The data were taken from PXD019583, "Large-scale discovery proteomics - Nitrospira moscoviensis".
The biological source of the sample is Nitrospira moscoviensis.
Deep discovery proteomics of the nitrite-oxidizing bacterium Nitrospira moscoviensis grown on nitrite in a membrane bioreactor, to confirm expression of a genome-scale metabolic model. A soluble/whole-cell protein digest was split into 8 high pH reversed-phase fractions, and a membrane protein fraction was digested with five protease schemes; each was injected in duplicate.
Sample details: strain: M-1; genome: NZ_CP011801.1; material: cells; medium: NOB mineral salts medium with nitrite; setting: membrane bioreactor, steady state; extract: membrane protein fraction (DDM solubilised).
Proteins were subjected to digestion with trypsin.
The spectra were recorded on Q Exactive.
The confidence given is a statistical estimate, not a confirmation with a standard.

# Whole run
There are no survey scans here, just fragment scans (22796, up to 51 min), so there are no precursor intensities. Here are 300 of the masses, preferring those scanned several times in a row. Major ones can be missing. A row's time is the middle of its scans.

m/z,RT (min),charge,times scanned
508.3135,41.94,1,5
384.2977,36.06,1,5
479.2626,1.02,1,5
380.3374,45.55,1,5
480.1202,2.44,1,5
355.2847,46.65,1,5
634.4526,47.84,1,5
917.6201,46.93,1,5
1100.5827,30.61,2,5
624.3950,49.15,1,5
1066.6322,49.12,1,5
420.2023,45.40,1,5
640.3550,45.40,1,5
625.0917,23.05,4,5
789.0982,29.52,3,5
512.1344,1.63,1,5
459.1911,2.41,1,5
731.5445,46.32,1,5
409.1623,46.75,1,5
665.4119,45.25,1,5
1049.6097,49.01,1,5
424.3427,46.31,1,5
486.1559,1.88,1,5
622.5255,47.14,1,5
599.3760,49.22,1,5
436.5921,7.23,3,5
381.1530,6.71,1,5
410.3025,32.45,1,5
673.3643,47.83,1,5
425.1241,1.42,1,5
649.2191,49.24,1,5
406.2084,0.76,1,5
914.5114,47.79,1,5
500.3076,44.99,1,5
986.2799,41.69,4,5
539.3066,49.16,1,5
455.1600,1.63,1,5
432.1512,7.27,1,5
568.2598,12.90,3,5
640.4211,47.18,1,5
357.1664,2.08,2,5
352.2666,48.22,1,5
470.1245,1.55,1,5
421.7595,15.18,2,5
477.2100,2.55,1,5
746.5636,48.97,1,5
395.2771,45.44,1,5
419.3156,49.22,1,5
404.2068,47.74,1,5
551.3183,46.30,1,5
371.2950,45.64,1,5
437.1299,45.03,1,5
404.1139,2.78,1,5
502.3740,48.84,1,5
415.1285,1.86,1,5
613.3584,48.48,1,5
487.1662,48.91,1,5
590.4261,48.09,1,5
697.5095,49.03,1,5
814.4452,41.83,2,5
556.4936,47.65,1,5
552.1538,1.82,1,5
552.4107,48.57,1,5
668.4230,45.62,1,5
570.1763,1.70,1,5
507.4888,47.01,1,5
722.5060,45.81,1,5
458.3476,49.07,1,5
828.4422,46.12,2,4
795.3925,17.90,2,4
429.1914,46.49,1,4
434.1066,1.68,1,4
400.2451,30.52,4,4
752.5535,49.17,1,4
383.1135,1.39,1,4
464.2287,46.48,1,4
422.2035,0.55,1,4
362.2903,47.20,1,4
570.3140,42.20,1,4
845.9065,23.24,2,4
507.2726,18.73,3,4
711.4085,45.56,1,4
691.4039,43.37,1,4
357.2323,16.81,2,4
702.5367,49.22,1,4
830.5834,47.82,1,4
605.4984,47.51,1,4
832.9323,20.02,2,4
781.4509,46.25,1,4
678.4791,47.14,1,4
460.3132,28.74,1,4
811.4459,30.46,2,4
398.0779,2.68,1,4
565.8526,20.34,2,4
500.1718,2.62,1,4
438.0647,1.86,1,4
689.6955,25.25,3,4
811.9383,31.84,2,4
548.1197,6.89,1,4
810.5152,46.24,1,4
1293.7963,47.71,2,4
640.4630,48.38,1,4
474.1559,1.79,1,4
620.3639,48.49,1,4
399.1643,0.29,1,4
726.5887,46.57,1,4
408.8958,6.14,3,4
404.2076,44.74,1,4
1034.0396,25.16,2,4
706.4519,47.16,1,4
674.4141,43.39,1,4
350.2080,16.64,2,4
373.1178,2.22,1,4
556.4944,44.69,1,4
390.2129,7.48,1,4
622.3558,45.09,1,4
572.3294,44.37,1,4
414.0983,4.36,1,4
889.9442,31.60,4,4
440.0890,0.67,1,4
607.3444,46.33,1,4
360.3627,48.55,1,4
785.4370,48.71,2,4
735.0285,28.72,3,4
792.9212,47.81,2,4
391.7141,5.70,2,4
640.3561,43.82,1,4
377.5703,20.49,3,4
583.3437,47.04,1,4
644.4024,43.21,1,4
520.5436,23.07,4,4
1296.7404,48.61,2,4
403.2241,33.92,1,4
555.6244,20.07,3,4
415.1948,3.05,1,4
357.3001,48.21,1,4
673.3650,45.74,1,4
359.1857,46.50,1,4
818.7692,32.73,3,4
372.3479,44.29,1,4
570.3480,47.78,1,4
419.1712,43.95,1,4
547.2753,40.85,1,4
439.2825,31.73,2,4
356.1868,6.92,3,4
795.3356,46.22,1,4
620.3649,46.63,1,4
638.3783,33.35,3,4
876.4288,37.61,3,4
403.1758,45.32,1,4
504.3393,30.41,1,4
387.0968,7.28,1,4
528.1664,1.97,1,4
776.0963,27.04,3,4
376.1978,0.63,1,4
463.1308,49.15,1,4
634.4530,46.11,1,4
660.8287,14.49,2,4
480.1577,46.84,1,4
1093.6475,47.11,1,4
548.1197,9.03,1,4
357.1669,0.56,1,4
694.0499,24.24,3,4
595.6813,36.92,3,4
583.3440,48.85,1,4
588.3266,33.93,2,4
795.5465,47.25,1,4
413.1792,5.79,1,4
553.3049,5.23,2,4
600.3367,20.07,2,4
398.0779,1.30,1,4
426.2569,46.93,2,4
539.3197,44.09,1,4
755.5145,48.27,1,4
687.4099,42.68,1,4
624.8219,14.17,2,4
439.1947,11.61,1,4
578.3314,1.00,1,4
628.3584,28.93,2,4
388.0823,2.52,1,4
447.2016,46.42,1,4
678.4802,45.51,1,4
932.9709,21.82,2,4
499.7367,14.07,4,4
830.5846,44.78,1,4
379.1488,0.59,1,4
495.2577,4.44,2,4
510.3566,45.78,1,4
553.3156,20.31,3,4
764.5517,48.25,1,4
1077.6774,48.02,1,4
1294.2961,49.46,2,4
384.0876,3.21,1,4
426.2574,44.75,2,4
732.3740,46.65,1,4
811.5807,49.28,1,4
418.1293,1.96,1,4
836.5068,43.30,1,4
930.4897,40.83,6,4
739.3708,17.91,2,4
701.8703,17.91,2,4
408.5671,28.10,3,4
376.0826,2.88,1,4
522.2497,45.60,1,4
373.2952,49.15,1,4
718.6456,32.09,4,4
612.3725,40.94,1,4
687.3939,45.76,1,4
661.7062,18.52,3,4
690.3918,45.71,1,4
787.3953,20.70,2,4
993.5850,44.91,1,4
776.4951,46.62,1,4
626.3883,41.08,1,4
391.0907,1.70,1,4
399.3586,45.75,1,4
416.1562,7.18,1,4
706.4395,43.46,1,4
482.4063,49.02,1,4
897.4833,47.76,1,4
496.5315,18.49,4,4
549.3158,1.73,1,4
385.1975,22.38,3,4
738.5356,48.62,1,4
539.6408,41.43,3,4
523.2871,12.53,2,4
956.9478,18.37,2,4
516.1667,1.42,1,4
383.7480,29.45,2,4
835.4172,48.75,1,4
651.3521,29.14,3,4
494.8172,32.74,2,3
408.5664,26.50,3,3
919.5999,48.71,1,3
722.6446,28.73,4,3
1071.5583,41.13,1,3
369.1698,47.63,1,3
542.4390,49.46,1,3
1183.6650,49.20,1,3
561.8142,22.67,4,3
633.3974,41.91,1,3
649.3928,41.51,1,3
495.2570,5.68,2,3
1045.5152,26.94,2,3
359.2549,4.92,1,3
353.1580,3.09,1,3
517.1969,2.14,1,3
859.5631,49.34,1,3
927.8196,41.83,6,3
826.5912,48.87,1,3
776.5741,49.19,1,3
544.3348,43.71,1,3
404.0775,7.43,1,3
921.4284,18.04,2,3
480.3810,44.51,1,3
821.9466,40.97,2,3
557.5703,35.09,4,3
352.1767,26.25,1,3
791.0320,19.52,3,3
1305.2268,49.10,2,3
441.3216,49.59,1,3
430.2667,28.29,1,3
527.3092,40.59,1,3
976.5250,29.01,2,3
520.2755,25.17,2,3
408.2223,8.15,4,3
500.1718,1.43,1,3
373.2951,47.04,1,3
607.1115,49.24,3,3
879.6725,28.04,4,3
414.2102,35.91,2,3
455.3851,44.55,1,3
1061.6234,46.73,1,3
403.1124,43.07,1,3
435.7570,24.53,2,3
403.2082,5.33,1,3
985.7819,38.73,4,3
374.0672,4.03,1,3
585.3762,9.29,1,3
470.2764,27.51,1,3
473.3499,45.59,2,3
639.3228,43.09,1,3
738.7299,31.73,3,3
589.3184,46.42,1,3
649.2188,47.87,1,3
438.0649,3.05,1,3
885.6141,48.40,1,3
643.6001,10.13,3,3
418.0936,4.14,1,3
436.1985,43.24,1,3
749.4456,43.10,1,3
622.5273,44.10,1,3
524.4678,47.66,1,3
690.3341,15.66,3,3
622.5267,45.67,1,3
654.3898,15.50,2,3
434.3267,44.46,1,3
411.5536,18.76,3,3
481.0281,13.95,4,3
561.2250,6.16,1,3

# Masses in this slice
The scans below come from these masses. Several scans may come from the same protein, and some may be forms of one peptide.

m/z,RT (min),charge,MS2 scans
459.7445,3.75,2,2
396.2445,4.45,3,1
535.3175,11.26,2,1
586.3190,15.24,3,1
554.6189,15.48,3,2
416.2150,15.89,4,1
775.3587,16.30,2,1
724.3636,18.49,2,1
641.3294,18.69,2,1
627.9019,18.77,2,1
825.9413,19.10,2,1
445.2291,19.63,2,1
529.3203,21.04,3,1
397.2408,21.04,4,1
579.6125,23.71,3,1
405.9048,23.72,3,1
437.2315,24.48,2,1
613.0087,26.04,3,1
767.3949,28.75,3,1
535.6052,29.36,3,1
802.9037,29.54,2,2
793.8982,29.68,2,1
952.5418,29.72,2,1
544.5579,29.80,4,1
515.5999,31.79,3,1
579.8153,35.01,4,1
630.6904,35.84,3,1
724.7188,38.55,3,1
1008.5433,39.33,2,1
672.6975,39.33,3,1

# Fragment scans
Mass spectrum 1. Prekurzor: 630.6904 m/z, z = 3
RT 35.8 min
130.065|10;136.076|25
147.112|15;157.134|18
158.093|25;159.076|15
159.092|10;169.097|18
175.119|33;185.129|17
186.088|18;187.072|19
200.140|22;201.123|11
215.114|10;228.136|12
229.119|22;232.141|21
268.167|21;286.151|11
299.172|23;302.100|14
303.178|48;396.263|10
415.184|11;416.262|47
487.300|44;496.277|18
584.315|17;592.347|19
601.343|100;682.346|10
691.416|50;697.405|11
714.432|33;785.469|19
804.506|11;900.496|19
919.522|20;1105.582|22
Suggested sequence: (pyro)-QLAKPAVLDADALNALAGR, 99%
Interpreted peaks: 157.134: internal-LA-28 | 158.093: y1-17 | 159.076: internal-DA-28 | 169.097: internal-PA | 175.119: y1 | 185.129: internal-LA | 186.088: internal-NA | 187.072: internal-DA | 200.140: internal-AK | 201.123: internal-LD-28 | 215.114: y2-17 | 228.136: internal-LN | 229.119: internal-LD | 232.141: y2 | 268.167: a3 | 286.151: y3-17 | 299.172: internal-ALN | 302.100: internal-DAD | 303.178: y3 | 396.263: internal-KPAV | 415.184: internal-LDAD | 416.262: y4 | 487.300: y5 | 496.277: internal-PAVLD | 584.315: y6-17 | 592.347: b6 | 601.343: y6 | 691.416: b7 | 697.405: y7-17 | 714.432: y7 | 785.469: y8 | 804.506: b8 | 900.496: y9 | 919.522: b9 | 1105.582: b11

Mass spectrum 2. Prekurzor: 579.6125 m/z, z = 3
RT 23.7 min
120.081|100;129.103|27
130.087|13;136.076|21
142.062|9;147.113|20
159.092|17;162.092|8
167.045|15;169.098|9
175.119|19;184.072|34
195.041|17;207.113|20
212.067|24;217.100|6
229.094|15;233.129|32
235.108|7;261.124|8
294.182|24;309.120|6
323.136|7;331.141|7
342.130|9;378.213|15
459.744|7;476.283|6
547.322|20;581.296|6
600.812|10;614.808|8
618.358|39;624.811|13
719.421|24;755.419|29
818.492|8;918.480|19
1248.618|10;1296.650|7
Suggested sequence: NNPYSGWYHAATTVR, 99%
Interpreted peaks: 136.076: immonium Y | 159.092: immonium W | 175.119: y1 | 212.067: b2-17 | 229.094: b2 | 309.120: b3-17 | 331.141: internal-SGW | 378.213: y7^2 | 459.744: y8^2 | 476.283: y4 | 547.322: y5 | 581.296: y10^2 | 618.358: y6 | 624.811: y11^2 | 755.419: y7 | 918.480: y8 | 1248.618: y11

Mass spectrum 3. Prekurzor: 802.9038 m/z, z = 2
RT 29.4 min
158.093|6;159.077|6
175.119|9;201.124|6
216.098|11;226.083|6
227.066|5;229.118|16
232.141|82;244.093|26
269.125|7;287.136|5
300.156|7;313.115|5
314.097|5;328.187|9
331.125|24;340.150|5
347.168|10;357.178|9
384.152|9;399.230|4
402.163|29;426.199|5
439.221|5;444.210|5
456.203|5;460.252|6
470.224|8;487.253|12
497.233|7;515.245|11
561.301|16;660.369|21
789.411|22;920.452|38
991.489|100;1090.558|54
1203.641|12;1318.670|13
Suggested sequence: ASQDLVAMEVTLDGR, 99%
Interpreted peaks: 158.093: y1-17 | 159.077: b2 | 175.119: y1 | 201.124: internal-VT | 216.098: internal-SQ | 229.118: internal-DL | 232.141: y2 | 244.093: internal-QD | 269.125: b3-18 | 287.136: b3 | 313.115: internal-SQD-18 | 328.187: internal-DLV | 331.125: internal-SQD | 347.168: y3 | 357.178: internal-QDL | 384.152: b4-18 | 402.163: b4 | 444.210: internal-SQDL | 460.252: y4 | 487.253: a5 | 497.233: b5-18 | 515.245: b5 | 561.301: y5 | 660.369: y6 | 789.411: y7 | 920.452: y8 | 991.489: y9 | 1090.558: y10 | 1203.641: y11 | 1318.670: y12

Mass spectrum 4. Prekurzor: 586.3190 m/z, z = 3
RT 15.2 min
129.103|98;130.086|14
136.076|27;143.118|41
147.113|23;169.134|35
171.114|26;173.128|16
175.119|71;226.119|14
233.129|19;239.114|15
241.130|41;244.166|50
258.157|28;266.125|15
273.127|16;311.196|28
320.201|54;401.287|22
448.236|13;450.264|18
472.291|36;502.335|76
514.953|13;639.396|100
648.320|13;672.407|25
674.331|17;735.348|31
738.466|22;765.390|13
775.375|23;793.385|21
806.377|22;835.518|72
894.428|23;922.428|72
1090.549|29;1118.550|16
Suggested sequence: TRPYSSTEPVHTLIR, 99%
Interpreted peaks: 136.076: immonium Y | 175.119: y1 | 239.114: internal-HT | 241.130: b2-17 | 258.157: b2 | 311.196: y5-18^2 | 320.201: y5^2 | 401.287: y3 | 502.335: y4 | 639.396: y5 | 674.331: b6-18 | 738.466: y6 | 765.390: a7 | 775.375: b7-18 | 793.385: b7 | 835.518: y7 | 894.428: a8 | 922.428: b8 | 1090.549: a10 | 1118.550: b10

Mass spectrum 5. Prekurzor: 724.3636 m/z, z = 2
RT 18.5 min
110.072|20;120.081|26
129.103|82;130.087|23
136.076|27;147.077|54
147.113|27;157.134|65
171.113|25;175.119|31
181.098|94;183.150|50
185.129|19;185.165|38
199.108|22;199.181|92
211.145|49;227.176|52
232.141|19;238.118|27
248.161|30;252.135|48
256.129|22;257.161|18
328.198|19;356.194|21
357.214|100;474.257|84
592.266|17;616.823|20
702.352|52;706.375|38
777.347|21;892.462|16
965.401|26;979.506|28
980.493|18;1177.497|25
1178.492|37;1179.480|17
Suggested sequence: LLEAM(ox)TAPMPETK, 90%
Interpreted peaks: 129.103: y1-18 | 130.087: y1-17 | 147.113: y1 | 199.181: a2 | 227.176: b2 | 248.161: y2 | 474.257: y4 | 702.352: y6

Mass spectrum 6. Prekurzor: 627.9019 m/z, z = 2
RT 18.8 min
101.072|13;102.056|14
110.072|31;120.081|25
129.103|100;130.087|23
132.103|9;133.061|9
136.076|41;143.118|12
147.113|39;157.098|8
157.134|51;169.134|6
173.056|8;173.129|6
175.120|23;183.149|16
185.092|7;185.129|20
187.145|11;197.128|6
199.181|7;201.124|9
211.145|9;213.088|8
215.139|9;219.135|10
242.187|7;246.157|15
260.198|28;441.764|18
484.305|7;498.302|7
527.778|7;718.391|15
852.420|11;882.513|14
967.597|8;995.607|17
Suggested sequence: KLRGDLQAILK, 90%
Interpreted peaks: 101.072: immonium Q | 129.103: y1-18 | 130.087: y1-17 | 147.113: y1 | 242.187: b2 | 260.198: y2 | 441.764: b8^2 | 498.302: b9^2 | 882.513: b8 | 995.607: b9

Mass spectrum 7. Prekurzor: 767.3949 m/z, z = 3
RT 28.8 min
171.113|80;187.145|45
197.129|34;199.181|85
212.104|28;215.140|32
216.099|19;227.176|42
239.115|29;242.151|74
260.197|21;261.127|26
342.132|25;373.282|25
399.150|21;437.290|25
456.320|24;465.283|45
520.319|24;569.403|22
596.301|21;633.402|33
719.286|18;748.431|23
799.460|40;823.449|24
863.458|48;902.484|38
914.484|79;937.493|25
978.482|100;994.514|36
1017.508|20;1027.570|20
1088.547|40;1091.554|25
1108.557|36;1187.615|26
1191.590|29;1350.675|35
Suggested sequence: unidentified

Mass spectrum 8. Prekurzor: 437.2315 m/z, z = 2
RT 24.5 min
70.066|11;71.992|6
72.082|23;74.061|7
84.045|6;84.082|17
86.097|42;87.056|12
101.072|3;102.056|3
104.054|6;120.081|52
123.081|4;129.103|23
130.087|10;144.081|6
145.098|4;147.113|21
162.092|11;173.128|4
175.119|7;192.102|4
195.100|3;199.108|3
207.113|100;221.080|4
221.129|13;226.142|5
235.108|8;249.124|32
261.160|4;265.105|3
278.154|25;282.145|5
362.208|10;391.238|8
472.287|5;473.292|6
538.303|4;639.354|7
Suggested sequence: SFTFIMK, 99%
Interpreted peaks: 74.061: immonium T | 84.082: immonium K-17 | 86.097: immonium L/I | 104.054: immonium M | 120.081: immonium F | 129.103: y1-18 | 130.087: y1-17 | 147.113: y1 | 207.113: a2 | 221.129: internal-FT-28 | 235.108: b2 | 249.124: internal-FT | 261.160: internal-FI | 278.154: y2 | 362.208: internal-TFI | 391.238: y3 | 538.303: y4 | 639.354: y5

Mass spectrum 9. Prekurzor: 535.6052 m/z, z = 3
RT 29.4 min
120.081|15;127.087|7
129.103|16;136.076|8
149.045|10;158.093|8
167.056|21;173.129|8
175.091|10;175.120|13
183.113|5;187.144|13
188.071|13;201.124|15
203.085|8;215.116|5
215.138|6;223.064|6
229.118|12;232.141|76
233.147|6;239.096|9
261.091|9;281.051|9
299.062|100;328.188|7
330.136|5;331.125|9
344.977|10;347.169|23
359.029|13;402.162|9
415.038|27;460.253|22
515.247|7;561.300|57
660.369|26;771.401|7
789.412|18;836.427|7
The same neutral mass as scan 3, in a different charge state and at about the same time. Recurring here: scan 3's b5, y1, y2, y3, y4, y5, y6 and y7.
Suggested sequence: ASQDLVAMEVTLDGR, 99%
Interpreted peaks: 158.093: y1-17 | 173.129: internal-VT-28 | 175.091: internal-AM-28 | 175.120: y1 | 183.113: internal-VT-18 | 187.144: internal-TL-28 | 201.124: internal-VT | 203.085: internal-AM | 215.116: y2-17 | 215.138: internal-TL | 229.118: internal-DL | 232.141: y2 | 261.091: internal-ME | 328.188: internal-DLV | 331.125: internal-SQD | 347.169: y3 | 402.162: b4 | 460.253: y4 | 515.247: b5 | 561.300: y5 | 660.369: y6 | 771.401: y7-18 | 789.412: y7

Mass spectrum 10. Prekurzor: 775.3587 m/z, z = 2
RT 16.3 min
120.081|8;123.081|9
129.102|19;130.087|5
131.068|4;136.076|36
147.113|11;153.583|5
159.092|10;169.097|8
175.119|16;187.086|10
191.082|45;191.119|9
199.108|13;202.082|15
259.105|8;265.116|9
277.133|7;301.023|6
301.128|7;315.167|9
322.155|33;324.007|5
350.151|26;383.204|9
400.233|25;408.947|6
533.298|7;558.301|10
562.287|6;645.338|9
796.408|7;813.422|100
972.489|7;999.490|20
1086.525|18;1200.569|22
Suggested sequence: YWNSGEPASGTPAGR, 99%
Interpreted peaks: 136.076: immonium Y | 159.092: immonium W | 169.097: internal-PA | 175.119: y1 | 199.108: internal-TP | 202.082: internal-NS | 259.105: internal-NSG | 322.155: a2 | 350.151: b2 | 383.204: y4-17 | 400.233: y4 | 558.301: y6 | 645.338: y7 | 796.408: y9-17 | 813.422: y9 | 999.490: y11 | 1086.525: y12 | 1200.569: y13

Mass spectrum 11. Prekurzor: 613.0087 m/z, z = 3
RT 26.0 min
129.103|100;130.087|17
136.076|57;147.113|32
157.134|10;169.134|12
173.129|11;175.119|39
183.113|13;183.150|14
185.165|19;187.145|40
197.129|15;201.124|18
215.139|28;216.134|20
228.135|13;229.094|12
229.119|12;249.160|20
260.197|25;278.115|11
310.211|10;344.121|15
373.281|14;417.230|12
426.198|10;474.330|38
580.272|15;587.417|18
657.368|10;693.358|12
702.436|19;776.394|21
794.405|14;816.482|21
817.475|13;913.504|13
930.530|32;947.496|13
Suggested sequence: unidentified

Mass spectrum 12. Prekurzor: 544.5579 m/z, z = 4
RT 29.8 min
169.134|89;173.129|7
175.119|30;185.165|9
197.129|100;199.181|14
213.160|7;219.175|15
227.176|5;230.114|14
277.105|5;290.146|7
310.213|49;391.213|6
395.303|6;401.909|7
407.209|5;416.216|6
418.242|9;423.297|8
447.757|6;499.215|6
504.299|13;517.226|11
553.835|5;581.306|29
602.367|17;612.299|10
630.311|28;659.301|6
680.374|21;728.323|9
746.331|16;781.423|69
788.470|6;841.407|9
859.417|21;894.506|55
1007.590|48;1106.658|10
Suggested sequence: TQKEGDSIIPVIITVYKDR, 99%
Interpreted peaks: 169.134: internal-PV-28 | 175.119: y1 | 185.165: internal-VI-28 | 197.129: internal-PV | 199.181: internal-II-28 | 213.160: internal-VI | 227.176: internal-II | 230.114: b2 | 290.146: y2 | 310.213: internal-IPV | 391.213: y6^2 | 401.909: y10^3 | 418.242: y3 | 423.297: internal-IIPV | 447.757: y7^2 | 504.299: y8^2 | 553.835: y9^2 | 581.306: y4 | 659.301: b6 | 680.374: y5 | 728.323: b7-18 | 746.331: b7 | 781.423: y6 | 841.407: b8-18 | 859.417: b8 | 894.506: y7 | 1007.590: y8 | 1106.658: y9

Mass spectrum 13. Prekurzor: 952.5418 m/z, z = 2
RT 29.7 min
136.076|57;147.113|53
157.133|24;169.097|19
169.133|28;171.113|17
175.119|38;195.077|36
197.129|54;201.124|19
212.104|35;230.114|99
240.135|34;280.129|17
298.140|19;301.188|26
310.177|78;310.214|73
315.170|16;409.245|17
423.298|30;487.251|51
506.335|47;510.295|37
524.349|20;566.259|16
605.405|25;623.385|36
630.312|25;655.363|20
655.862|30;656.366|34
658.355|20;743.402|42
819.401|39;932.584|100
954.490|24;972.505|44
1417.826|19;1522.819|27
Compared with scan 12, the neutral mass is about 271.13 Da lighter. The peaks in common include scan 12's b2. Shifted by that mass: that scan's y3 to 147.113 (y1 here), y4 to 310.177 (y2 here), y5 to 409.245 (y3 here), y6 to 510.295 (y4 here), y7 to 623.385 (y5 here).
Suggested sequence: TQKEGDSIIPVIITVYK, 99%
Interpreted peaks: 136.076: immonium Y | 147.113: y1 | 169.133: internal-PV-28 | 197.129: internal-PV | 201.124: internal-SI | 212.104: b2-18 | 230.114: b2 | 310.177: y2 | 310.214: internal-IPV | 315.170: internal-KEG | 409.245: y3 | 423.298: internal-IIPV | 487.251: b4 | 510.295: y4 | 524.349: internal-PVIIT | 623.385: y5 | 932.584: y8 | 954.490: b9-18 | 972.505: b9 | 1417.826: y13

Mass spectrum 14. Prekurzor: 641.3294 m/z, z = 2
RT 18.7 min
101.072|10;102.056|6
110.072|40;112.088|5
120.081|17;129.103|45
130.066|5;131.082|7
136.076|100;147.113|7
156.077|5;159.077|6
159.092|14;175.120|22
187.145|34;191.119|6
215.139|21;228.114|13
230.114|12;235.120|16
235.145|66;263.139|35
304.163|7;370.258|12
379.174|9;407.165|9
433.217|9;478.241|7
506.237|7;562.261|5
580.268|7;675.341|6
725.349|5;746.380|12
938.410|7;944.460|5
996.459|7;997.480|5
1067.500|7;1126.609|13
Suggested sequence: TLASYAIEGGGSR, 99%
Interpreted peaks: 102.056: immonium E | 112.088: immonium R-17 | 136.076: immonium Y | 175.120: y1 | 187.145: a2 | 215.139: b2 | 433.217: y5 | 562.261: y6 | 675.341: y7 | 746.380: y8 | 996.459: y10 | 1067.500: y11

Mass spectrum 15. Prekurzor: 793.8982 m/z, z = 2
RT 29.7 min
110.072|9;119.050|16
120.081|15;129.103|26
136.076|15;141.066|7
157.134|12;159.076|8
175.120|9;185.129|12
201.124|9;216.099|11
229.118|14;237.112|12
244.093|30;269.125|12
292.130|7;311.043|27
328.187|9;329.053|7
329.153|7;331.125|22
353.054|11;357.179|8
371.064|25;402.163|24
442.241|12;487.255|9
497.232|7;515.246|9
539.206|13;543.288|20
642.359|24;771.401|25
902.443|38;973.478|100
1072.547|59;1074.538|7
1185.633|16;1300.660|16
Compared with scan 3, this peptide measures about 18.01 Da lighter. Shared peaks include scan 3's b2, b4, b5 and y1. Shifted by that mass: scan 3's y3 to 329.153, y4 to 442.241, y5 to 543.288, y6 to 642.359, y7 to 771.401.
Suggested sequence: ASQDLVAMEVTLD(-h2o)GR, 85%
Interpreted peaks: 141.066: b2-18 | 159.076: b2 | 175.120: y1 | 201.124: internal-VT | 216.099: internal-SQ | 229.118: internal-DL | 244.093: internal-QD | 269.125: b3-18 | 328.187: internal-DLV | 329.153: y3 | 331.125: internal-SQD | 357.179: internal-QDL | 402.163: b4 | 442.241: y4 | 487.255: a5 | 497.232: b5-18 | 515.246: b5 | 543.288: y5 | 642.359: y6 | 771.401: y7 | 902.443: y8 | 973.478: y9 | 1072.547: y10 | 1185.633: y11 | 1300.660: y12

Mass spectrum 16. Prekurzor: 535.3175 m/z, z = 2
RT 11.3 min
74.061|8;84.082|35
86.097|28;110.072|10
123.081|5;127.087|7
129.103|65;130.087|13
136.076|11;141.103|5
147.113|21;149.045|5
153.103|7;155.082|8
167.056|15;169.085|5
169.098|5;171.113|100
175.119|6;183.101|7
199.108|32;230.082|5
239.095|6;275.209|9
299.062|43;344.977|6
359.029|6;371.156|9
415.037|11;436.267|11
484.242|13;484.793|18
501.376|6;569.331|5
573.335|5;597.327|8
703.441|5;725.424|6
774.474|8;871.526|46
Suggested sequence: TPPASDLLKK, 99%
Interpreted peaks: 74.061: a1 | 84.082: immonium K-17 | 86.097: immonium L/I | 129.103: y1-18 | 130.087: y1-17 | 141.103: internal-PA-28 | 147.113: y1 | 169.098: internal-PA | 171.113: a2 | 199.108: b2 | 275.209: y2 | 371.156: internal-PASD | 436.267: y8^2 | 484.242: internal-PASDL | 484.793: y9^2 | 501.376: y4 | 597.327: internal-PASDLL | 703.441: y6 | 774.474: y7 | 871.526: y8

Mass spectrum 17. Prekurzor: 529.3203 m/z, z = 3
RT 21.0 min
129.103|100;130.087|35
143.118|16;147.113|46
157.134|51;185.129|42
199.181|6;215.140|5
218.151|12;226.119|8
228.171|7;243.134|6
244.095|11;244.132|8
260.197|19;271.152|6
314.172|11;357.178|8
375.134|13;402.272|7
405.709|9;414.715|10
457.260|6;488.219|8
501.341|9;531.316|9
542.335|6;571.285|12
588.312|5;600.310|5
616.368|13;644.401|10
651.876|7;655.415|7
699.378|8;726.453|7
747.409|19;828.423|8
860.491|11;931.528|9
Suggested sequence: LAVKDKALMDQIIK, 99%
Interpreted peaks: 129.103: y1-18 | 130.087: y1-17 | 147.113: y1 | 157.134: a2 | 185.129: b2 | 228.171: internal-VK | 244.095: internal-DQ | 244.132: internal-KD | 260.197: y2 | 357.178: internal-DQI | 375.134: internal-MDQ | 457.260: y8-18^2 | 488.219: internal-LMDQ | 501.341: y4 | 616.368: y5 | 651.876: y11^2 | 655.415: b6 | 726.453: b7 | 747.409: y6 | 860.491: y7 | 931.528: y8
Likely interfering peptide: VAREDKEILEALAK [z=3] - 218.151: y2 | 402.272: y4 | 531.316: y5 | 571.285: b5 | 644.401: y6 | 699.378: b6 | 828.423: b7

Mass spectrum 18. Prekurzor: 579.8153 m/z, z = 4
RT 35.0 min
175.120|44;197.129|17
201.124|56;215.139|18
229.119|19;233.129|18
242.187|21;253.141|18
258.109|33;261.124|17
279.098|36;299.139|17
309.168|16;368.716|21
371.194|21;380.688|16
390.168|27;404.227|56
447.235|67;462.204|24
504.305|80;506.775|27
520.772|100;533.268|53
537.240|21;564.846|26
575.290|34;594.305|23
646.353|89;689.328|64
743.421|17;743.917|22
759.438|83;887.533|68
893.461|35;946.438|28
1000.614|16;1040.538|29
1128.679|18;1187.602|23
Suggested sequence: KM(ox)ADLNAADLEGAIKIIEGTAR, 99%
Interpreted peaks: 175.120: y1 | 201.124: internal-DL-28 | 229.119: internal-DL | 242.187: internal-IK | 258.109: internal-AAD | 371.194: internal-AADL | 380.688: b7^2 | 404.227: y4 | 462.204: b4 | 533.268: y5 | 564.846: y11^2 | 575.290: b5 | 646.353: y6 | 689.328: b6 | 743.421: y14^2 | 743.917: y14^2 M+1 | 759.438: y7 | 887.533: y8 | 946.438: b9 | 1000.614: y9 | 1128.679: y11

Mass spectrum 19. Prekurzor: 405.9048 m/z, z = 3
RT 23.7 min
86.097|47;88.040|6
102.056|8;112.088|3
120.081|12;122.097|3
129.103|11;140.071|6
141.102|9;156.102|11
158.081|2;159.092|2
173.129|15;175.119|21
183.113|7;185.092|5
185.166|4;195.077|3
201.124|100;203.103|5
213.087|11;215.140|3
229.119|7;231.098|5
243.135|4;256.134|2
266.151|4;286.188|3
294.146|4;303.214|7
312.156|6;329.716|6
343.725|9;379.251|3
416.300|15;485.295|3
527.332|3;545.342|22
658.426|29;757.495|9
Suggested sequence: DIETVLEIKR, 99%
Interpreted peaks: 86.097: immonium L/I | 88.040: a1 | 102.056: immonium E | 112.088: immonium R-17 | 175.119: y1 | 201.124: a2 | 203.103: internal-ET-28 | 213.087: internal-ET-18 | 215.140: internal-IE-28 | 229.119: b2 | 231.098: internal-ET | 243.135: internal-IE | 286.188: y2-17 | 303.214: y2 | 329.716: y5^2 | 379.251: y6^2 | 416.300: y3 | 485.295: y8-18^2 | 527.332: y4-18 | 545.342: y4 | 658.426: y5 | 757.495: y6

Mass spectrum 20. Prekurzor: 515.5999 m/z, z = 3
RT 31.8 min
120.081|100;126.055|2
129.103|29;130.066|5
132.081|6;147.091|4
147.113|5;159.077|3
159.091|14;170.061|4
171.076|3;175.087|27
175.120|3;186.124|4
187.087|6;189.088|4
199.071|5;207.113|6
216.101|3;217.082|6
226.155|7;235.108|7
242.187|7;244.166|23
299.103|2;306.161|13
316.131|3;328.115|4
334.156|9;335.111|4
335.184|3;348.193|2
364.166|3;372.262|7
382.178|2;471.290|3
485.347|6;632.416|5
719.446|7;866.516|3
Suggested sequence: FWESEFSFLKPK, 98%
Interpreted peaks: 120.081: immonium F | 129.103: y1-18 | 147.113: y1 | 159.091: immonium W | 189.088: internal-ES-28 | 199.071: internal-ES-18 | 207.113: internal-FS-28 | 217.082: internal-ES | 226.155: y2-18 | 235.108: internal-FS | 242.187: internal-LK | 244.166: y2 | 306.161: a2 | 316.131: internal-WE | 334.156: b2 | 348.193: internal-SFL | 364.166: internal-FSF-18 | 372.262: y3 | 382.178: internal-FSF | 485.347: y4 | 632.416: y5 | 719.446: y6 | 866.516: y7

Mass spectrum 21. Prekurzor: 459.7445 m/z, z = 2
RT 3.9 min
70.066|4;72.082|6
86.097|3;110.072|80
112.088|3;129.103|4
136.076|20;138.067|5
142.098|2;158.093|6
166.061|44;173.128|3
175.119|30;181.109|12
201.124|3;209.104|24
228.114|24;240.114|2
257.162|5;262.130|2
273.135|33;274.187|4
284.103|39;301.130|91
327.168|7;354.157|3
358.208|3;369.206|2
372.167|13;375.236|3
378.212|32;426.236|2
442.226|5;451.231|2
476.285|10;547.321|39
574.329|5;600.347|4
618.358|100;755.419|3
Compared with scan 2, this peptide measures about 818.34 Da lighter. Recurring here: that scan's y1, y4, y5, y6, y7 and y7^2.
Suggested sequence: YHAATTVR, 99%
Interpreted peaks: 72.082: immonium V | 110.072: immonium H | 112.088: immonium R-17 | 136.076: immonium Y | 158.093: y1-17 | 173.128: internal-TV-28 | 175.119: y1 | 181.109: internal-HA-28 | 201.124: internal-TV | 209.104: internal-HA | 257.162: y2-17 | 273.135: a2 | 274.187: y2 | 301.130: b2 | 354.157: b3-18 | 358.208: y3-17 | 369.206: y7-18^2 | 372.167: b3 | 375.236: y3 | 378.212: y7^2 | 451.231: precursor-17^2 | 476.285: y4 | 547.321: y5 | 600.347: y6-18 | 618.358: y6 | 755.419: y7

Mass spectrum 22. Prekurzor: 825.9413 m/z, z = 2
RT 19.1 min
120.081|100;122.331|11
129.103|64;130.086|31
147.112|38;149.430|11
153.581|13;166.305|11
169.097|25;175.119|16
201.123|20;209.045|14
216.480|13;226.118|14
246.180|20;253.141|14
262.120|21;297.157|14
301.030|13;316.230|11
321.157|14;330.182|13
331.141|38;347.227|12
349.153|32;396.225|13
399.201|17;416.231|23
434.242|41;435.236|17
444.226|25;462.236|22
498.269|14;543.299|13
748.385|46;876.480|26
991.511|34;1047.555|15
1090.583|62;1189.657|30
Suggested sequence: GGFSLVVDKGSEQTVK, 99%
Interpreted peaks: 120.081: immonium F | 129.103: y1-18 | 130.086: y1-17 | 147.112: y1 | 201.123: internal-SL | 246.180: y2 | 262.120: b3 | 321.157: a4 | 331.141: b4-18 | 347.227: y3 | 349.153: b4 | 434.242: a5 | 444.226: b5-18 | 462.236: b5 | 543.299: b6-18 | 748.385: y7 | 876.480: y8 | 991.511: y9 | 1047.555: b11 | 1090.583: y10 | 1189.657: y11

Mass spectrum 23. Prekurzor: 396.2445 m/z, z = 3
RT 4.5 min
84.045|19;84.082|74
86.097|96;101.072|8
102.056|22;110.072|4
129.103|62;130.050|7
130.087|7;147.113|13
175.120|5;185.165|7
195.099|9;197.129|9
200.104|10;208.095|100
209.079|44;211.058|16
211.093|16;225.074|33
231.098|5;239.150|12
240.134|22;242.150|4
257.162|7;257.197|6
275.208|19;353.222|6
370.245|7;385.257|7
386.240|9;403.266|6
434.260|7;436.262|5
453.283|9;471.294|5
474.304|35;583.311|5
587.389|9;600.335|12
Suggested sequence: KQLTEIAQKK, 99%
Interpreted peaks: 84.045: immonium E-18 | 84.082: immonium K-17 | 86.097: immonium L/I | 101.072: immonium Q | 102.056: immonium E | 129.103: y1-18 | 130.087: y1-17 | 147.113: y1 | 239.150: b2-18 | 240.134: b2-17 | 257.162: b2 | 257.197: y2-18 | 275.208: y2 | 353.222: b3-17 | 370.245: b3 | 385.257: y3-18 | 386.240: y3-17 | 403.266: y3 | 453.283: b4-18 | 471.294: b4 | 474.304: y4 | 583.311: b5-17 | 587.389: y5 | 600.335: b5

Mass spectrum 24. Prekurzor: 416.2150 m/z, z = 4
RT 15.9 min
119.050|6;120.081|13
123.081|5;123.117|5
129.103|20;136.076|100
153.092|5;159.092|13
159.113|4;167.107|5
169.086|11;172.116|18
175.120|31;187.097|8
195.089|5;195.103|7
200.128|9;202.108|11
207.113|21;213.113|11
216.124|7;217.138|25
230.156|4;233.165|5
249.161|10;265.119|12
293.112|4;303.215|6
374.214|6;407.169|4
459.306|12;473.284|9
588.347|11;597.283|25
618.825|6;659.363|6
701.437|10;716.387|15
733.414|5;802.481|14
Suggested sequence: MLYEEGHTLEGVKR, 90%
Interpreted peaks: 136.076: immonium Y | 175.120: y1 | 195.089: internal-GH | 217.138: a2 | 230.156: y4^2 | 265.119: internal-YE-28 | 293.112: internal-YE | 303.215: y2 | 459.306: y4 | 588.347: y5 | 618.825: y11-18^2 | 701.437: y6 | 802.481: y7

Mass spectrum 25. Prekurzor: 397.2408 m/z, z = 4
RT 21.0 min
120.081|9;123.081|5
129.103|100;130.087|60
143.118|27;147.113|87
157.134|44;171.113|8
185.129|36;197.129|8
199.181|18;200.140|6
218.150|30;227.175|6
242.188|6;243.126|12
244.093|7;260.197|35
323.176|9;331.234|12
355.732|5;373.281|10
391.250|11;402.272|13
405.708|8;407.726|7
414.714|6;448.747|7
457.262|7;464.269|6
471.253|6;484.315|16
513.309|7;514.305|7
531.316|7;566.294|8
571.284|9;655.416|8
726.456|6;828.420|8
The same neutral mass as scan 17, at another charge and at about the same time. Recurring here: scan 17's b2, b6, b7, y1 and y2.
Suggested sequence: LAVKDKALMDQIIK, 90%
Interpreted peaks: 129.103: y1-18 | 130.087: y1-17 | 147.113: y1 | 157.134: a2 | 185.129: b2 | 199.181: internal-II-28 | 200.140: internal-KA | 227.175: internal-II | 242.188: y2-18 | 244.093: internal-DQ | 260.197: y2 | 373.281: y3 | 457.262: y8-18^2 | 484.315: y4-17 | 655.416: b6 | 726.456: b7
Likely interfering peptide: VAREDKEILEALAK [z=4] - 171.113: b2 | 218.150: y2 | 331.234: y3 | 402.272: y4 | 531.316: y5 | 571.284: b5 | 828.420: b7

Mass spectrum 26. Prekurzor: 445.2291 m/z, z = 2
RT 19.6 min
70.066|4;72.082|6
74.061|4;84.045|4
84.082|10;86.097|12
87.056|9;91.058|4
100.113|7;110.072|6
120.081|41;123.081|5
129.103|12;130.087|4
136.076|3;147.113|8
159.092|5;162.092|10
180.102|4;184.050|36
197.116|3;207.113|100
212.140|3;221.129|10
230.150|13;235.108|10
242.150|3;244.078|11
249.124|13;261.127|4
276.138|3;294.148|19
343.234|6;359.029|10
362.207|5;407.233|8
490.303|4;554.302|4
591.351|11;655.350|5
Against scan 8, the neutral mass is about 16.00 Da heavier. Recurring here: that scan's b2 and y1. Shifted by that mass: scan 8's y2 to 294.148, y3 to 407.233, y4 to 554.302, y5 to 655.350.
Suggested sequence: SFTFIM(ox)K, 99%
Interpreted peaks: 74.061: immonium T | 84.082: immonium K-17 | 86.097: immonium L/I | 120.081: immonium F | 129.103: y1-18 | 130.087: y1-17 | 147.113: y1 | 207.113: a2 | 221.129: internal-FT-28 | 230.150: y2-64 | 235.108: b2 | 249.124: internal-FT | 261.127: internal-IM(ox) | 276.138: y2-18 | 294.148: y2 | 343.234: y3-64 | 362.207: internal-TFI | 407.233: y3 | 490.303: y4-64 | 554.302: y4 | 591.351: y5-64 | 655.350: y5

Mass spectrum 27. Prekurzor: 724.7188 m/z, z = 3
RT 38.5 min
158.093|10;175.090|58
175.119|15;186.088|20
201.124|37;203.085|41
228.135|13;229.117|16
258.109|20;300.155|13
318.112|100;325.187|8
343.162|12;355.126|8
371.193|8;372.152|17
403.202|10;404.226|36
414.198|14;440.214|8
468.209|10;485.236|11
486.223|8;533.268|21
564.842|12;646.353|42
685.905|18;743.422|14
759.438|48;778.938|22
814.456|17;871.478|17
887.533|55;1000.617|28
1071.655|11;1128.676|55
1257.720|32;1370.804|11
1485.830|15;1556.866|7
Compared with scan 18, the neutral mass is about 144.10 Da lighter. Recurring here: scan 18's y5, y6, y7, y8, y9, y11, y11^2 and y14^2. Shifted by that mass: that scan's b4 to 318.112 (b3 here).
Suggested sequence: MADLNAADLEGAIKIIEGTAR, 99%
Interpreted peaks: 158.093: y1-17 | 175.090: a2 | 175.119: y1 | 186.088: internal-NA | 201.124: internal-DL-28 | 203.085: b2 | 228.135: internal-LN | 229.117: internal-DL | 258.109: internal-AAD | 300.155: internal-ADL | 318.112: b3 | 343.162: internal-DLN | 371.193: internal-AADL | 372.152: internal-NAAD | 404.226: y4 | 414.198: internal-ADLN | 533.268: y5 | 564.842: y11^2 | 646.353: y6 | 685.905: y13^2 | 743.422: y14^2 | 759.438: y7 | 778.938: y15^2 | 814.456: y16^2 | 871.478: y17^2 | 887.533: y8 | 1000.617: y9 | 1071.655: y10 | 1128.676: y11 | 1257.720: y12 | 1370.804: y13 | 1485.830: y14 | 1556.866: y15

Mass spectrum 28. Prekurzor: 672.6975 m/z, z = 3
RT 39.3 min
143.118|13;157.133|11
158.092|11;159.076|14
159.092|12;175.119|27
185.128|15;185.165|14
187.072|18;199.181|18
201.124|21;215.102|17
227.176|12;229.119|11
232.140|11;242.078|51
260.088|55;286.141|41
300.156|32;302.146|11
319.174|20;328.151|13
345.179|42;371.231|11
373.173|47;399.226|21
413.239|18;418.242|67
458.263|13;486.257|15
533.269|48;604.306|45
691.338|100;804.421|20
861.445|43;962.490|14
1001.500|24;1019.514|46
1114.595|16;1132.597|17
Suggested sequence: GSDLIVDALLGTGLSADVSGR, 90%
Interpreted peaks: 157.133: internal-AL-28 | 158.092: y1-17 | 159.076: internal-GT | 175.119: y1 | 185.128: internal-AL | 187.072: internal-DA | 199.181: internal-LI-28 | 201.124: internal-LS | 215.102: internal-VD | 227.176: internal-LI | 229.119: internal-DL | 232.140: y2 | 242.078: b3-18 | 260.088: b3 | 286.141: internal-VDA | 300.156: internal-DAL | 302.146: y3-17 | 319.174: y3 | 345.179: a4 | 373.173: b4 | 399.226: internal-IVDA | 413.239: internal-DALL | 418.242: y4 | 458.263: a5 | 486.257: b5 | 533.269: y5 | 604.306: y6 | 691.338: y7 | 804.421: y8 | 861.445: y9 | 962.490: y10 | 1001.500: y11-18 | 1019.514: y11 | 1114.595: y12-18 | 1132.597: y12

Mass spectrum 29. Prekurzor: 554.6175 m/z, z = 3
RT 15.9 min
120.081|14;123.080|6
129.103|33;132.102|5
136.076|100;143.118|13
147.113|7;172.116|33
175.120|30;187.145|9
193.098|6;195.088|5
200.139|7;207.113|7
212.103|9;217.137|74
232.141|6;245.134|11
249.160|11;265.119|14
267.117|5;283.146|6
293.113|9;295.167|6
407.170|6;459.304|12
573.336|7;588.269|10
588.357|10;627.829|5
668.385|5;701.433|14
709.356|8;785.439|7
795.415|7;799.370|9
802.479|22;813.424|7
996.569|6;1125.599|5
The same neutral mass as scan 24, at another charge and at about the same time. Shared peaks include scan 24's y1, y4, y5, y6 and y7.
Suggested sequence: MLYEEGHTLEGVKR, 99%
Interpreted peaks: 136.076: immonium Y | 175.120: y1 | 195.088: internal-GH | 217.137: a2 | 245.134: b2 | 265.119: internal-YE-28 | 293.113: internal-YE | 459.304: y4 | 588.357: y5 | 627.829: y11^2 | 701.433: y6 | 709.356: y12^2 | 785.439: y7-17 | 802.479: y7 | 996.569: y9 | 1125.599: y10

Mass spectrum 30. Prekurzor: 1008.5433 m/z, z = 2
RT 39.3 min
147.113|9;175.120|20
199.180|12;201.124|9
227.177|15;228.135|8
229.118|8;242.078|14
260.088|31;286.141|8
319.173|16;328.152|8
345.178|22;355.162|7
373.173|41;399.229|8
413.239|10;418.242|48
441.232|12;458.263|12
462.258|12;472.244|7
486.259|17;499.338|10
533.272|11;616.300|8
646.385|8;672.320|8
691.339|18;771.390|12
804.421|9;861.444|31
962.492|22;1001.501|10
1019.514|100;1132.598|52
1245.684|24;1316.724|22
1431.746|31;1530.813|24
Same neutral mass as scan 28, at another charge and at about the same time. Recurring here: scan 28's y4, y5, y7, y8, y9, y10, y11 and y12.
Suggested sequence: GSDLIVDALLGTGLSADVSGR, 90%
Interpreted peaks: 175.120: y1 | 199.180: internal-LI-28 | 201.124: internal-LS | 227.177: internal-LI | 229.118: internal-DL | 242.078: b3-18 | 260.088: b3 | 286.141: internal-VDA | 319.173: y3 | 345.178: a4 | 355.162: b4-18 | 373.173: b4 | 413.239: internal-DALL | 418.242: y4 | 458.263: a5 | 486.259: b5 | 533.272: y5 | 691.339: y7 | 771.390: b8 | 804.421: y8 | 861.444: y9 | 962.492: y10 | 1001.501: y11-18 | 1019.514: y11 | 1132.598: y12 | 1245.684: y13 | 1316.724: y14 | 1431.746: y15 | 1530.813: y16

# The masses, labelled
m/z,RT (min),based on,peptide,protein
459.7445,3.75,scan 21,YHAATTVR,Uncharacterized protein (A0A0K2GIT2)
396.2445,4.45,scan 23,KQLTEIAQKK,rplK
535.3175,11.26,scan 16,TPPASDLLKK,rplK
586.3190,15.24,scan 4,TRPYSSTEPVHTLIR,nnr
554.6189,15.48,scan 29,MLYEEGHTLEGVKR,"Transcriptional regulator, MerR family (A0A0K2GIS1)"
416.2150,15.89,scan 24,MLYEEGHTLEGVKR,"Transcriptional regulator, MerR family (A0A0K2GIS1)"
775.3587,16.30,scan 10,YWNSGEPASGTPAGR,Uncharacterized protein (A0A0K2GIT2)
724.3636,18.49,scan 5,LLEAM(ox)TAPMPETK,nnr
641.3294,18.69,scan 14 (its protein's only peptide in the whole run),TLASYAIEGGGSR,hemE (rests on one peptide)
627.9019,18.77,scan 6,KLRGDLQAILK,"Transcriptional regulator, MerR family (A0A0K2GIS1)"
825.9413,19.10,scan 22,GGFSLVVDKGSEQTVK,Putative Periplasmic chaperone Skp (A0A0K2GB62)
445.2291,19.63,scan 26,SFTFIM(ox)K,rplK
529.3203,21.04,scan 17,LAVKDKALMDQIIK,Uncharacterized protein (A0A0K2GIT2)
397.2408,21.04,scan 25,LAVKDKALMDQIIK,Uncharacterized protein (A0A0K2GIT2)
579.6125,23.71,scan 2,NNPYSGWYHAATTVR,Uncharacterized protein (A0A0K2GIT2)
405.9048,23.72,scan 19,DIETVLEIKR,"Transcriptional regulator, MerR family (A0A0K2GIS1)"
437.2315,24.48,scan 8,SFTFIMK,rplK
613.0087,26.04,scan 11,unknown,-
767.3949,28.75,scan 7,unknown,-
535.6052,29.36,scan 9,ASQDLVAMEVTLDGR,Uncharacterized protein (A0A0K2GIT2)
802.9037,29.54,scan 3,ASQDLVAMEVTLDGR,Uncharacterized protein (A0A0K2GIT2)
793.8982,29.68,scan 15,ASQDLVAMEVTLD(-h2o)GR,Uncharacterized protein (A0A0K2GIT2)
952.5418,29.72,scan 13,TQKEGDSIIPVIITVYK,rplK
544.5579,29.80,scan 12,TQKEGDSIIPVIITVYKDR,rplK
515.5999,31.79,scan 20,FWESEFSFLKPK,"Transcriptional regulator, MerR family (A0A0K2GIS1)"
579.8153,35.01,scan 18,KM(ox)ADLNAADLEGAIKIIEGTAR,rplK
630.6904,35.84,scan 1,(pyro)-QLAKPAVLDADALNALAGR,nnr
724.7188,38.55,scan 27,MADLNAADLEGAIKIIEGTAR,rplK
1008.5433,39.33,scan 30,GSDLIVDALLGTGLSADVSGR,nnr
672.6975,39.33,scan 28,GSDLIVDALLGTGLSADVSGR,nnr

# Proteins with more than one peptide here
- Scans 1, 4, 5, 28 and 30: 4 peptides of Bifunctional NAD(P)H-hydrate repair enzyme (nnr, A0A0K2GIS6). These scans cover residues 110-145, 298-310 and 354-372 of its 518 residues.
- Scans 2, 3, 9, 10, 15, 17, 21 and 25: 5 peptides of Uncharacterized protein (NITMOv2_4476, A0A0K2GIT2). These scans cover residues 75-89 and 117-160 of its 169 residues.
- Scans 6, 19, 20, 24 and 29: 4 peptides of Transcriptional regulator, MerR family (NITMOv2_4462, A0A0K2GIS1). These scans cover residues 31-42, 55-78 and 98-108 of its 115 residues.
- Scans 8, 12, 13, 16, 18, 23, 26 and 27: 7 peptides of Large ribosomal subunit protein uL11 (rplK, A0A0K2G9T3). These scans cover residues 46-81 and 103-133 of its 141 residues.